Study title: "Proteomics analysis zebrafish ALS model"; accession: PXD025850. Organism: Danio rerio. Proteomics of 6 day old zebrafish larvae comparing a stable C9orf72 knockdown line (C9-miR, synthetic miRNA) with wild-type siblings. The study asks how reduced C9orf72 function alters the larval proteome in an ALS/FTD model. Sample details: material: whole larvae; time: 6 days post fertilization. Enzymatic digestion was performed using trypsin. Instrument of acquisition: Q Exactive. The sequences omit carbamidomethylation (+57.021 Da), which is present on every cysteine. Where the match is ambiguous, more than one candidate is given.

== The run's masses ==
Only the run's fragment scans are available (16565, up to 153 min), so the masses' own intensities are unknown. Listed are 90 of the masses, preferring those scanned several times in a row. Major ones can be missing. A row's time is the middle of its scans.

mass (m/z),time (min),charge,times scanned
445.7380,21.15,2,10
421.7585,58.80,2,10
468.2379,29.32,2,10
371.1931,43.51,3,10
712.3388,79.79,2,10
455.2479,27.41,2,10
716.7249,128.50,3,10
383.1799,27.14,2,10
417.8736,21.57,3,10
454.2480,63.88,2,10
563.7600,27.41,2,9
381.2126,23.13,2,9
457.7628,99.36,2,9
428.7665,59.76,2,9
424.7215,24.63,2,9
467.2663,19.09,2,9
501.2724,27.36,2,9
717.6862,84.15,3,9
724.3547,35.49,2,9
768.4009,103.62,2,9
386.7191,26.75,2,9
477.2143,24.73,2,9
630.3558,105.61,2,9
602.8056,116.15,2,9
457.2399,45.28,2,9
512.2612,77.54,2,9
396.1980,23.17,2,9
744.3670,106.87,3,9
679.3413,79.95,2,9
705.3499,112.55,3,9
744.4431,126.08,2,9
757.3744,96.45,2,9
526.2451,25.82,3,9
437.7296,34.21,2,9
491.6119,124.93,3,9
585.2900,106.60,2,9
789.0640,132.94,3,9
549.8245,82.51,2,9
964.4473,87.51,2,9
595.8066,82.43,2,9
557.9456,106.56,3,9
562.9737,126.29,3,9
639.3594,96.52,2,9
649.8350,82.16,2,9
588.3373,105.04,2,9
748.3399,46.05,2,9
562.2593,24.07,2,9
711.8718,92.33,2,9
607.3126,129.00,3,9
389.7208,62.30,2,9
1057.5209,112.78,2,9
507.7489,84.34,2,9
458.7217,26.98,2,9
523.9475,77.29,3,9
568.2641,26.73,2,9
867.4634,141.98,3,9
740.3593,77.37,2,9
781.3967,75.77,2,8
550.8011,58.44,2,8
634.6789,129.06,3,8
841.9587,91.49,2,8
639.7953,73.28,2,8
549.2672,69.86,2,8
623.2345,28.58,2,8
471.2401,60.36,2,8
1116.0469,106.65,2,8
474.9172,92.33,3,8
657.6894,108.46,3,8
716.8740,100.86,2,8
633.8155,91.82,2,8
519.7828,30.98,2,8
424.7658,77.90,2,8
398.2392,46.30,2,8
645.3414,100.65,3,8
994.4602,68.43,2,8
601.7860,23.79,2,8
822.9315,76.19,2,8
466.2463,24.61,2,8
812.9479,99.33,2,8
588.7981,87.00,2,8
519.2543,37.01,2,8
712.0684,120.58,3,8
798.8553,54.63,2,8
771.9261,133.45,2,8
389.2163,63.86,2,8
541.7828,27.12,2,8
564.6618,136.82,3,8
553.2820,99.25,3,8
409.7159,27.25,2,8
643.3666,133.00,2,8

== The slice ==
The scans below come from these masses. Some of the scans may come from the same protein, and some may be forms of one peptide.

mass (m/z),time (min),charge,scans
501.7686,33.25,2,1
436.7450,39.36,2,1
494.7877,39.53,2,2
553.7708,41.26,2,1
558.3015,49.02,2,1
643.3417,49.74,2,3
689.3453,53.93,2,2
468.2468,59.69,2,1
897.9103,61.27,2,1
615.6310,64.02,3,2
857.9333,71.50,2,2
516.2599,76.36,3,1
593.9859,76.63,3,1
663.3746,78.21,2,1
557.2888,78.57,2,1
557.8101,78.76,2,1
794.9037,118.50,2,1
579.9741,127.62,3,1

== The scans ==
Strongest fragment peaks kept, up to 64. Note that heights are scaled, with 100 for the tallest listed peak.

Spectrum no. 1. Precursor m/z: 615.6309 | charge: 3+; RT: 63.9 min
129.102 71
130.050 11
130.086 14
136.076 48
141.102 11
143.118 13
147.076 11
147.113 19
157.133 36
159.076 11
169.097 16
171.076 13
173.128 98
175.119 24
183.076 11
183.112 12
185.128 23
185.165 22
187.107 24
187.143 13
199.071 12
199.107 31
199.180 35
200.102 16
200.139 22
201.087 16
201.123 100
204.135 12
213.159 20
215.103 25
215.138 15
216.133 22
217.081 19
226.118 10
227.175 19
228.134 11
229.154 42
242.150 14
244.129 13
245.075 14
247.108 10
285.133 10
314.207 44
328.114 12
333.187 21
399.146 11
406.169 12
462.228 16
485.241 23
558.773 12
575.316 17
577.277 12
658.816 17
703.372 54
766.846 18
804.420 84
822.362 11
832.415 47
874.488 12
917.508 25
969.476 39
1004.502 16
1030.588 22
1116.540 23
Putative peptide: IAQSEAEFHEQLESAR (prob. 0.99)
From: Methylcrotonoyl-CoA carboxylase subunit alpha, mitochondrial (mccc1, A0A0R4IH35)
Annotation: a2 157.133, y1 175.119, b2 185.128, y3 333.187, y4 462.228, y8++ 485.241, y9++ 558.773, y5 575.316, y11++ 658.816, y6 703.372, y13++ 766.846, y14-NH3++ 822.362, y7 832.415, y8 969.476, y9 1116.540

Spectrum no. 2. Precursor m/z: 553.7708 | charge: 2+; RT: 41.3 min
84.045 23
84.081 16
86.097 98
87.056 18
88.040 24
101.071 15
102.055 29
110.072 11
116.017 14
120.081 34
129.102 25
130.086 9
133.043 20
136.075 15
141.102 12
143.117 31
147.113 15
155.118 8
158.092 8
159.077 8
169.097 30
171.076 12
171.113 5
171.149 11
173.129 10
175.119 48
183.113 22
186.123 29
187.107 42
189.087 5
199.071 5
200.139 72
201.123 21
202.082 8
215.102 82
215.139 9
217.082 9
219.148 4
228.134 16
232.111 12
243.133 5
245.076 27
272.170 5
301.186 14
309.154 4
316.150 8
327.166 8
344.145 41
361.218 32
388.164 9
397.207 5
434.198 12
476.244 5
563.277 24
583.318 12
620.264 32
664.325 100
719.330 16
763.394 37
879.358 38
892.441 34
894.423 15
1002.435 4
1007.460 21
Putative peptide: VDEVTSDSVR (prob. 0.99)
From: Contactin-1a (cntn1a, Q8AXZ4)
Annotation: immonium E-H2O 84.045, immonium D 88.040, immonium E 102.055, y1-NH3 158.092, y1 175.119, a2 187.107, b2 215.102, a3 316.150, b3 344.145, y3 361.218, y4 476.244, y5 563.277, y6 664.325, y7 763.394, y8 892.441, y9 1007.460

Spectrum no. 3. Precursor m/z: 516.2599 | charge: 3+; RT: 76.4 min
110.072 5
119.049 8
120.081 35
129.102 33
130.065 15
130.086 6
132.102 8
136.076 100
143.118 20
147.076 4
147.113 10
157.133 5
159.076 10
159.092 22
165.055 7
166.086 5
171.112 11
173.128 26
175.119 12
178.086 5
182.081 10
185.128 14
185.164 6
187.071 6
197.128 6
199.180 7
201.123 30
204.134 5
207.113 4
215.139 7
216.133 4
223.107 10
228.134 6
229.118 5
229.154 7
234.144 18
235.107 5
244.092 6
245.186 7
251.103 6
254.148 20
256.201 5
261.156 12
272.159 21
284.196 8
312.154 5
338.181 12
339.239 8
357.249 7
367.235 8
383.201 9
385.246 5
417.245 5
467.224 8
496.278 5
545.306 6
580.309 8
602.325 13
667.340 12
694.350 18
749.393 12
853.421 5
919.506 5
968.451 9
Putative peptide: YSSLKDELDYVSK (prob. 0.90)
From: Uncharacterized protein isoform X1 (wu:fj22d03, A0A8M9PYS6)
Annotation: y1-H2O 129.102, y1-NH3 130.086, immonium Y 136.076, y1 147.113, y2-H2O 216.133, a2 223.107, y2 234.144, b2 251.103, y4 496.278, b6 694.350, y7 853.421, y8 968.451
Likely co-fragmented peptide: RPEPVDWSLEYR, 3+, precursor 516.26. Ions: y1 175.119, y2 338.181, b3 383.201, y3 467.224, y4 580.309, y5 667.340

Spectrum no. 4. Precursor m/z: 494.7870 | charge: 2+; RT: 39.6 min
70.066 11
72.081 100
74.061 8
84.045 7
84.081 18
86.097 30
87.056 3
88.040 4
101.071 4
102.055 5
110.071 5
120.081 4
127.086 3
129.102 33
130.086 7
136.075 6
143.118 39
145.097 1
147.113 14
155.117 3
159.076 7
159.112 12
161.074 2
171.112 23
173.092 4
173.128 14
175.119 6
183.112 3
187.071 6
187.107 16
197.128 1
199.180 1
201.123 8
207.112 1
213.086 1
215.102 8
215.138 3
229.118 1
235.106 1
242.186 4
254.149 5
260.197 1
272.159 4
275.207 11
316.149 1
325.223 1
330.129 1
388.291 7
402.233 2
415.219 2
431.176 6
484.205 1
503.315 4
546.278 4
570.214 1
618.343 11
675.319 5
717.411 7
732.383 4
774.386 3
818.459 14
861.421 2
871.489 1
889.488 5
Putative peptide: VATVDDIKK (prob. 0.99)
From: DnaJ homolog subfamily C member 5 (dnajc5aa, Q6DGJ0)
Annotation: immonium V 72.081, immonium T 74.061, immonium K-NH3 84.081, immonium L/I 86.097, immonium D 88.040, y1-H2O 129.102, y1-NH3 130.086, a2 143.118, internal-AT-CO 145.097, y1 147.113, b2 171.112, internal-AT 173.092, internal-TV-CO 173.128, internal-TV-H2O 183.112, internal-VD-CO 187.107, internal-TV 201.123, internal-VD 215.102, internal-DI 229.118, internal-IK 242.186, b3-H2O 254.149, b3 272.159, y2 275.207, internal-TVD 316.149, internal-VDD 330.129, y3 388.291, internal-TVDD 431.176, y4 503.315, y5 618.343, y6 717.411, y7 818.459, y8-H2O 871.489, y8 889.488

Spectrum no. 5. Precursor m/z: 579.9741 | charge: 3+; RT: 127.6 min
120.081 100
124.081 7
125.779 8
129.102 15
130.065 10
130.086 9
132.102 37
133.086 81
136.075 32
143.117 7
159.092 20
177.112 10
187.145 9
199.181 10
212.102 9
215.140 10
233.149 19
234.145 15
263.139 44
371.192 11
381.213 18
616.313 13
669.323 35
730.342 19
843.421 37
Putative peptide: NPELQSLLLDSFFSK (prob. 0.90)
From: 6-phosphogluconate dehydrogenase, decarboxylating (pgd, F1Q883)
Annotation: immonium F 120.081, y1-H2O 129.102, y1-NH3 130.086, b2 212.102, y2 234.145, internal-ELQ 371.192, y3 381.213, b6 669.323, y6 730.342, y7 843.421

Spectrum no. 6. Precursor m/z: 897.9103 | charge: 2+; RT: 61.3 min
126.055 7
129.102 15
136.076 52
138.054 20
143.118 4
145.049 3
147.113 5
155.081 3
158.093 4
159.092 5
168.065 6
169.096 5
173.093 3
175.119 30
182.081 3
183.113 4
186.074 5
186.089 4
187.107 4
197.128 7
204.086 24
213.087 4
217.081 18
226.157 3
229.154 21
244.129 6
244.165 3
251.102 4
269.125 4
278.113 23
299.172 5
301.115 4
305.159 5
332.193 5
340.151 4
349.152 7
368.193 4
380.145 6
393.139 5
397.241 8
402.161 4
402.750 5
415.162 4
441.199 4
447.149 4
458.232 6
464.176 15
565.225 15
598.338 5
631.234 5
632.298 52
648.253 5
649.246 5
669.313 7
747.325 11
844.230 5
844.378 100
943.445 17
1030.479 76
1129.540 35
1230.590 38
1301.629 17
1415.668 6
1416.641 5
Putative peptide: TDYNATVSVPDSSGPER (prob. 0.99)
From: Heterogeneous nuclear ribonucleoprotein K (hnrnpk, F1QWB4)
Annotation: immonium Y 136.076, internal-GP 155.081, y1-NH3 158.093, internal-VS-H2O 169.096, internal-AT 173.093, y1 175.119, internal-NA 186.089, internal-VS 187.107, internal-VP 197.128, internal-PD 213.087, b2 217.081, internal-YN 278.113, internal-YNA 349.152, b3 380.145, internal-DYN 393.139, y4 458.232, internal-DYNA 464.176, b5 565.225, y6 632.298, b6-H2O 648.253, b6-NH3 649.246, y7 747.325, y8 844.378, y9 943.445, y10 1030.479, y11 1129.540, y12 1230.590, y13 1301.629, y14 1415.668

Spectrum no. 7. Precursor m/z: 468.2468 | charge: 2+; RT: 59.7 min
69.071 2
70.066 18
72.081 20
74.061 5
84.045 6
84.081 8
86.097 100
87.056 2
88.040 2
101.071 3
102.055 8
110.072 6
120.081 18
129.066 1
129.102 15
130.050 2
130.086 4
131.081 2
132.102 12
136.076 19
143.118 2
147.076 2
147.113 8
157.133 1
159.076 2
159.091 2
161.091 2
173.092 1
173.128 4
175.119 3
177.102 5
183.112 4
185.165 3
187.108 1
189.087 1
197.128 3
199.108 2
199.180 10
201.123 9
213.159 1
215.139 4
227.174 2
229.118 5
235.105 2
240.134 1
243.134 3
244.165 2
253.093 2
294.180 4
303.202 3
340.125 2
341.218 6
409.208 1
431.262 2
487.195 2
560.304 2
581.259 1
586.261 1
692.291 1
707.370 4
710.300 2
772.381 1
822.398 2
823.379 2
Putative peptide: LDFEQGVK (prob. 0.99)
From: Uncharacterized protein isoform X1 (wu:fj22d03, A0A8M9PYS6)
Annotation: immonium V 72.081, immonium E-H2O 84.045, immonium K-NH3 84.081, immonium L/I 86.097, immonium D 88.040, immonium Q 101.071, immonium E 102.055, immonium F 120.081, y1-H2O 129.102, y1-NH3 130.086, y1 147.113, a2 201.123, b2 229.118, y3 303.202, y4 431.262, y5 560.304, y6 707.370, y7 822.398

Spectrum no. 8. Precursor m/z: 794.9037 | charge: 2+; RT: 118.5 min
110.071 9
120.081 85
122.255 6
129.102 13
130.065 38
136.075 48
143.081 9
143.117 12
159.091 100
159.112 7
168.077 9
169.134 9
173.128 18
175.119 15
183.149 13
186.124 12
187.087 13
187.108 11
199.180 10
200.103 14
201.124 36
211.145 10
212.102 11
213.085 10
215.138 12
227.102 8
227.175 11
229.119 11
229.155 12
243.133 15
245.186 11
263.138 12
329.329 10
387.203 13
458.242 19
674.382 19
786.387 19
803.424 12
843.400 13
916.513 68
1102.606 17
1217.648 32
Putative peptide: QGWDSVLESVEALR (prob. 0.90)
From: Myb-binding protein 1A-like protein (mybbp1a, Q6DRL5)
Annotation: immonium W 159.091, b2-H2O 168.077, y1 175.119, y6 674.382, b7 786.387, y7 803.424, y8 916.513, y10 1102.606, y11 1217.648

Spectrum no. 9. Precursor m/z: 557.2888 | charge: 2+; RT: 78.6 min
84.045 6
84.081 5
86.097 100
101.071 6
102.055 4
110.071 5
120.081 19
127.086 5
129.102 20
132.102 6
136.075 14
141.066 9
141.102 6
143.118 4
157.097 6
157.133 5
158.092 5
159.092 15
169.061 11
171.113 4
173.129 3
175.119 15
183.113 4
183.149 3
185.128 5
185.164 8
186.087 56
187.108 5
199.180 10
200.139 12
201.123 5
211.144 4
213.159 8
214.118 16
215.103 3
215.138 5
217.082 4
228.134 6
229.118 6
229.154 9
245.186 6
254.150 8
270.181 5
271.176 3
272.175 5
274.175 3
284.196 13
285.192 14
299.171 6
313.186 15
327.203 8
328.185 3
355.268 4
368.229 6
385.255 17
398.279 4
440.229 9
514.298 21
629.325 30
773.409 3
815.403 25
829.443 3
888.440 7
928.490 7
Putative peptide: ANLWDEPIR (prob. 0.99)
From: Fibroblast growth factor-binding protein 2b isoform X1 (fgfbp2b, A0AC58J152)
Annotation: immonium E-H2O 84.045, immonium L/I 86.097, immonium E 102.055, a2 158.092, immonium W 159.092, b2-NH3 169.061, y1 175.119, internal-PI-CO 183.149, b2 186.087, internal-NL-CO 200.139, internal-PI 211.144, internal-NL 228.134, a3 271.176, b3 299.171, y3-NH3 368.229, y3 385.255, y4 514.298, y5 629.325, y6 815.403, y7 928.490

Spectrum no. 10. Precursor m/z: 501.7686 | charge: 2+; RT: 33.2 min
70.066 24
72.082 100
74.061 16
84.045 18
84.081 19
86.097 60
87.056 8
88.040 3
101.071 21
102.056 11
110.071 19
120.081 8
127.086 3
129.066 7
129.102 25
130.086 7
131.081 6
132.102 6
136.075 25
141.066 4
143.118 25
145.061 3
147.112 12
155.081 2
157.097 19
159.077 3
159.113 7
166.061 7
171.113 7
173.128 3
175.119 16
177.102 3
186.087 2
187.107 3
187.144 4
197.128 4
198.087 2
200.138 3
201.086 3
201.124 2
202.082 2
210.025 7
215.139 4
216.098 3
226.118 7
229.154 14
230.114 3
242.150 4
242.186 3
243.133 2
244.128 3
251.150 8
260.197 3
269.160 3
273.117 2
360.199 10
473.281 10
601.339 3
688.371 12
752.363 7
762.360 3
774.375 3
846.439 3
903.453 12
Putative peptide: VGSASQIGQR (prob. 0.99)
From: protein-serine/threonine phosphatase (ppm1kb, A0A8M1P874)
Annotation: immonium V 72.082, immonium Q-NH3 84.045, immonium L/I 86.097, immonium Q 101.071, a2 129.102, internal-SA-CO 131.081, internal-SA-H2O 141.066, internal-IG-CO 143.118, internal-GS 145.061, b2 157.097, internal-SA 159.077, internal-IG 171.113, y1 175.119, internal-GQ 186.087, internal-SQ-H2O 198.087, internal-SQ 216.098, b3-H2O 226.118, internal-QI 242.150, b3 244.128, y3 360.199, y4 473.281, y5 601.339, y6 688.371, y8 846.439, y9 903.453

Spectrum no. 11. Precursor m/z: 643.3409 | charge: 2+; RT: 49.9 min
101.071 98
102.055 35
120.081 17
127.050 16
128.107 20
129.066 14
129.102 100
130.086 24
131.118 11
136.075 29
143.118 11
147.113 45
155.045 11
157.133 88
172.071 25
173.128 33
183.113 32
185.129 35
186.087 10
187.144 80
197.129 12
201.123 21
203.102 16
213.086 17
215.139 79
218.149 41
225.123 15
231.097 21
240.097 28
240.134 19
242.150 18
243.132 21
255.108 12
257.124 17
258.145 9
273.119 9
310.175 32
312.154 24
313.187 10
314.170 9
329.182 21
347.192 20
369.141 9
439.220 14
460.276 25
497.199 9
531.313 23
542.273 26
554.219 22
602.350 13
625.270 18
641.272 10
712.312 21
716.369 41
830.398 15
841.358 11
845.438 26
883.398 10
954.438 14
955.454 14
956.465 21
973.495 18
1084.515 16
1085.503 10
Putative peptide: ALQQENAALEAK (prob. 0.99)
From: Uncharacterized protein isoform X1 (wu:fj22d03, A0A8M9PYS6)
Annotation: immonium Q 101.071, immonium E 102.055, y1-H2O 129.102, y1-NH3 130.086, y1 147.113, a2 157.133, b2 185.129, y2-NH3 201.123, y2 218.149, internal-NAA 257.124, b3 313.187, internal-ALE 314.170, y3-H2O 329.182, y3 347.192, y4 460.276, y5 531.313, y10-H2O++ 542.273, y6 602.350, y8 845.438, y9-NH3 956.465, y9 973.495, y10-NH3 1084.515
Likely co-fragmented peptide: VTELESGEEYK, 2+, precursor 642.30. Ions: y2 310.175, y3 439.220, y6 712.312, y7 841.358, y8 954.438

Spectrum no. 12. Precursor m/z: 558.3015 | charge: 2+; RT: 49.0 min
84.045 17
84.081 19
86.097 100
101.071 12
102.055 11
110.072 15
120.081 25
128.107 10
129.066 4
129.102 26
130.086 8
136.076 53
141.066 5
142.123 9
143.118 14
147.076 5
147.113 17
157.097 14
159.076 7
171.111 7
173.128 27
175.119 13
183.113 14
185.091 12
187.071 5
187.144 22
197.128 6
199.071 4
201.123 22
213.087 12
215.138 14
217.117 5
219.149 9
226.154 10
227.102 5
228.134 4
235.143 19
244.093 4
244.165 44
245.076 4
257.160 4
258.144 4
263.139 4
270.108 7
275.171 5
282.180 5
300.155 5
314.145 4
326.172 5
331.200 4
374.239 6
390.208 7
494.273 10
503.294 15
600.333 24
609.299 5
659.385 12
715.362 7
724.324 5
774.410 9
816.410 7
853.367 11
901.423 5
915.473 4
Putative peptide: VTVTDPEVQK (prob. 0.99)
From: a variant or close relative of Contactin-1a (cntn1a, Q8AXZ4)
Annotation: immonium E-H2O 84.045, immonium K-NH3 84.081, immonium Q 101.071, immonium E 102.055, y1-H2O 129.102, y1-NH3 130.086, y1 147.113, a2 173.128, b2-H2O 183.113, b2 201.123, y2-H2O 257.160, y2-NH3 258.144, y2 275.171, b3-H2O 282.180, y3 374.239, y5 600.333, y6 715.362, y7 816.410, y8 915.473

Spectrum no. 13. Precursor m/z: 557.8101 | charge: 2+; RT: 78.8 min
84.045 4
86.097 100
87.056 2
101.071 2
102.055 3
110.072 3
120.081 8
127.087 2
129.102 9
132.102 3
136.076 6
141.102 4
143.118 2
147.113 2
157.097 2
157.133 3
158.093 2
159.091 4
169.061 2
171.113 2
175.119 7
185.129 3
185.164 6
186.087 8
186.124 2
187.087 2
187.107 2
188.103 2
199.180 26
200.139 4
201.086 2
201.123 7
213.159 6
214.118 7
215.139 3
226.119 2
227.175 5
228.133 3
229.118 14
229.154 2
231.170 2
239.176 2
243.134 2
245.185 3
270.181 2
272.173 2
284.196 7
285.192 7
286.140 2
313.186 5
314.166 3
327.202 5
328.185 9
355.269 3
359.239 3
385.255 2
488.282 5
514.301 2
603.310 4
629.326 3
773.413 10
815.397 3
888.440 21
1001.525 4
Putative peptide: IIDGLDEALR (prob. 0.99)
From: peptidylprolyl isomerase (fkbp10b, B3DKC0)
Annotation: immonium E-H2O 84.045, immonium L/I 86.097, immonium E 102.055, internal-GL-CO 143.118, internal-AL-CO 157.133, y1-NH3 158.093, internal-GL 171.113, y1 175.119, internal-AL 185.129, a2 199.180, internal-EA 201.086, internal-ID-CO 201.123, b2 227.175, internal-ID 229.118, internal-IDG 286.140, y3 359.239, y4 488.282, y5 603.310, y7 773.413, y8 888.440, y9 1001.525

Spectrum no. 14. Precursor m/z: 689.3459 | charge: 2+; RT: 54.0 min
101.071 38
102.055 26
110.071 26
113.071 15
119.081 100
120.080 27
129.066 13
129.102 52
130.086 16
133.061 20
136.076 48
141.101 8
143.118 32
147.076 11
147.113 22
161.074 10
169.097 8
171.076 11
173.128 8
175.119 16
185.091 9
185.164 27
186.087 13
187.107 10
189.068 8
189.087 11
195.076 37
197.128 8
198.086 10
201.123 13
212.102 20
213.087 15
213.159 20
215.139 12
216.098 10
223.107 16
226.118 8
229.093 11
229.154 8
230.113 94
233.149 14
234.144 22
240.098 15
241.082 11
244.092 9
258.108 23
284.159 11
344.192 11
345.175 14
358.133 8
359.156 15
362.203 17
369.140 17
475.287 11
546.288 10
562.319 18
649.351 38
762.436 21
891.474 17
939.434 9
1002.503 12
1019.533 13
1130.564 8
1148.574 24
Putative peptide: TQEQELSSLQSK (prob. 0.99)
From: Uncharacterized protein isoform X1 (wu:fj22d03, A0A8M9PYS6)
Annotation: immonium Q 101.071, immonium E 102.055, y1-H2O 129.102, y1-NH3 130.086, y1 147.113, b2-H2O 212.102, b2-NH3 213.087, b2 230.113, y2 234.144, y3-H2O 344.192, y3-NH3 345.175, b3 359.156, y3 362.203, y4 475.287, y5 562.319, y6 649.351, y7 762.436, y8 891.474, y9-NH3 1002.503, y9 1019.533, y10-H2O 1130.564, y10 1148.574

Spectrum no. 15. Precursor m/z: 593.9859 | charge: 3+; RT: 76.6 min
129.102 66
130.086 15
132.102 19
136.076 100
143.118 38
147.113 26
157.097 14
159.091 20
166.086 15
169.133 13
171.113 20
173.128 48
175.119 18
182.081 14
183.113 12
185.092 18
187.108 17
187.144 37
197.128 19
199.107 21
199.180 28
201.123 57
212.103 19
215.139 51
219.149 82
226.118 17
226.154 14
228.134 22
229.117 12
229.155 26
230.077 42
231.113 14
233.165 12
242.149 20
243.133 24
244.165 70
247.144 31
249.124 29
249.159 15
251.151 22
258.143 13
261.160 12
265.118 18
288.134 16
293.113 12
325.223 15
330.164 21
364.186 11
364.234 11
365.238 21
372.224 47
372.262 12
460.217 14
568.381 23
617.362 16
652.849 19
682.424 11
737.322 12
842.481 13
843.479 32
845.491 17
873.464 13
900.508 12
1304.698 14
Putative peptide: VFASAPSFQYNPVKPK (prob. 0.99)
From: Contactin-1a (cntn1a, Q8AXZ4)
Annotation: y1-H2O 129.102, y1-NH3 130.086, immonium Y 136.076, y1 147.113, a2 219.149, y2-H2O 226.154, y2 244.165, b2 247.144, internal-PVK 325.223, y3 372.262, internal-PSFQ 460.217, y5 568.381, y11++ 652.849, y6 682.424, internal-PSFQYN 737.322, y7 845.491, y11 1304.698

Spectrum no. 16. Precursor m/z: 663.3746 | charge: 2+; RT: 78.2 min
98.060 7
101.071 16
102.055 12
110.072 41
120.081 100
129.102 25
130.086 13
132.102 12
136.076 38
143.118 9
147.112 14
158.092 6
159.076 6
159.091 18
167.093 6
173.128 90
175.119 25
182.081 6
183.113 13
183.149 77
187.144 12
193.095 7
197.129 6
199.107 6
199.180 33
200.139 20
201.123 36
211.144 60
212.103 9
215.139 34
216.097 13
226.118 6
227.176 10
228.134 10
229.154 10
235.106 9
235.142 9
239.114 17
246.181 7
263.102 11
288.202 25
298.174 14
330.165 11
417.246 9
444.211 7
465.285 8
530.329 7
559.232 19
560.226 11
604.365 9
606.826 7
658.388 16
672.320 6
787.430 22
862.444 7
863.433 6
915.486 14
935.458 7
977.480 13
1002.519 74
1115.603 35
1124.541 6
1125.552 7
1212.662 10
Putative peptide: LPLSQEQIELR (prob. 0.99)
From: Methylcrotonoyl-CoA carboxylase subunit alpha, mitochondrial (mccc1, A0A0R4IH35)
Annotation: immonium Q 101.071, immonium E 102.055, y1-NH3 158.092, y1 175.119, a2 183.149, b2 211.144, y2 288.202, internal-PLS 298.174, y3 417.246, y4 530.329, y10++ 606.826, y5 658.388, y6 787.430, y7 915.486, y8 1002.519, y9 1115.603, y10 1212.662

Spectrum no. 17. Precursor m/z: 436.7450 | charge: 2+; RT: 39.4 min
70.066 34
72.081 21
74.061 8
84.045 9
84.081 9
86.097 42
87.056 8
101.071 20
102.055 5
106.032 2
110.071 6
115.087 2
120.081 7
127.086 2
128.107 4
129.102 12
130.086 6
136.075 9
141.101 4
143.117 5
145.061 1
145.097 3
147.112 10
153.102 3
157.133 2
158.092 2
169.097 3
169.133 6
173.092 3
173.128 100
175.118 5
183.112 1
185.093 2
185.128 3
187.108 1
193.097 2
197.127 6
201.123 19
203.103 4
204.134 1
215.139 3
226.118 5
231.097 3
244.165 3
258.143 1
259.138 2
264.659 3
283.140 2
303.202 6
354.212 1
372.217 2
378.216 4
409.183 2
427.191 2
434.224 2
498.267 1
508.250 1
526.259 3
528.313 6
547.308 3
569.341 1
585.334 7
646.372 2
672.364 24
Putative peptide: SLSGPQGVK (prob. 0.98)
From: 6-phosphogluconate dehydrogenase, decarboxylating (pgd, F1Q883)
Annotation: immonium P 70.066, immonium V 72.081, immonium Q-NH3 84.045, immonium K-NH3 84.081, immonium L/I 86.097, immonium Q 101.071, y1-H2O 129.102, y1-NH3 130.086, internal-SG 145.061, y1 147.112, a2 173.128, b2-H2O 183.112, b2 201.123, internal-PQ 226.118, internal-LSG 258.143, y5++ 264.659, internal-GPQ 283.140, y3 303.202, y5 528.313, y6 585.334, y7 672.364

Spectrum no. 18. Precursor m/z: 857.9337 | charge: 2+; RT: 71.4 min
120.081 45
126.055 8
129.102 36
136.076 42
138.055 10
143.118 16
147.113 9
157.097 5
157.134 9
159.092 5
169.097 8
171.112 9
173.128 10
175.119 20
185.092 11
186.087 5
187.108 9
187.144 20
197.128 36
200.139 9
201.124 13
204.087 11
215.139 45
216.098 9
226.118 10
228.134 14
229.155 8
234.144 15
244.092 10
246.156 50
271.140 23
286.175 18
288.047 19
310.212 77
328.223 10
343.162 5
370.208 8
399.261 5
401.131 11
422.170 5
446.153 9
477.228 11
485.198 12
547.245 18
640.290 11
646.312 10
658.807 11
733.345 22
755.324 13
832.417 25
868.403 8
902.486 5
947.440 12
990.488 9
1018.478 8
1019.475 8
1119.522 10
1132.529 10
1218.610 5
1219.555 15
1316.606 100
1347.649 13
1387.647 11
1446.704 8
Putative peptide: ITLAPSNADVSVGEDAR (prob. 0.99)
From: Contactin-1a (cntn1a, Q8AXZ4)
Annotation: internal-VG-CO 129.102, internal-VG 157.097, internal-AP 169.097, y1 175.119, internal-PS 185.092, internal-NA 186.087, internal-VS 187.108, a2 187.144, b2-H2O 197.128, b2 215.139, y2 246.156, internal-TLA 286.175, b3-H2O 310.212, b3 328.223, b4 399.261, internal-PSNAD 485.198, y5 547.245, y6 646.312, y13++ 658.807, y7 733.345, y8 832.417, y9 947.440, y10 1018.478, y10 iso1 1019.475, y11 1132.529, y12 1219.555, y13 1316.606, y14 1387.647

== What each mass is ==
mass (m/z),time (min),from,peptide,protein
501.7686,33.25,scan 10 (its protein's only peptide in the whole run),VGSASQIGQR,ppm1kb (rests on one peptide)
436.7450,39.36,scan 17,SLSGPQGVK,pgd
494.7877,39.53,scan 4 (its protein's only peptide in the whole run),VATVDDIKK,dnajc5aa (rests on one peptide)
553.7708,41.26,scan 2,VDEVTSDSVR,cntn1a
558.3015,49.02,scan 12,VTVTDPEVQK,a variant or close relative of cntn1a
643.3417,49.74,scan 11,ALQQENAALEAK,wu:fj22d03
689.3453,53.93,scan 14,TQEQELSSLQSK,wu:fj22d03
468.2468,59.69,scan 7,LDFEQGVK,wu:fj22d03
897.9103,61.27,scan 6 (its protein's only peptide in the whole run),TDYNATVSVPDSSGPER,hnrnpk (rests on one peptide)
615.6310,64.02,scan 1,IAQSEAEFHEQLESAR,mccc1
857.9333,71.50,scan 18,ITLAPSNADVSVGEDAR,cntn1a
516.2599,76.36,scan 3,YSSLKDELDYVSK,wu:fj22d03
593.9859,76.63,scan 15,VFASAPSFQYNPVKPK,cntn1a
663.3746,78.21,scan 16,LPLSQEQIELR,mccc1
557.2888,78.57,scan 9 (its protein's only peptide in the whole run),ANLWDEPIR,fgfbp2b (rests on one peptide)
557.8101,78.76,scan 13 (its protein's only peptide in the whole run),IIDGLDEALR,fkbp10b (rests on one peptide)
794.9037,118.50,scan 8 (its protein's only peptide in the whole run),QGWDSVLESVEALR,mybbp1a (rests on one peptide)
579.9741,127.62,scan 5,NPELQSLLLDSFFSK,pgd

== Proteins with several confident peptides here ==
- Scans 1 and 16: 2 peptides of Methylcrotonoyl-CoA carboxylase subunit alpha, mitochondrial (mccc1, A0A0R4IH35). These scans cover residues 204-219 and 355-365 of its 711 residues.
- Scans 2, 12, 15 and 18: 4 peptides of Contactin-1a (cntn1a, Q8AXZ4) or of its close relatives.
- Scans 3, 7, 11 and 14: 4 peptides of Uncharacterized protein isoform X1 (wu:fj22d03, A0A8M9PYS6). These scans cover residues 140-151, 212-219 and 247-271 of its 505 residues.
- Scans 5 and 17: 2 peptides of 6-phosphogluconate dehydrogenase, decarboxylating (pgd, F1Q883). These scans cover residues 331-339 and 411-425 of its 511 residues.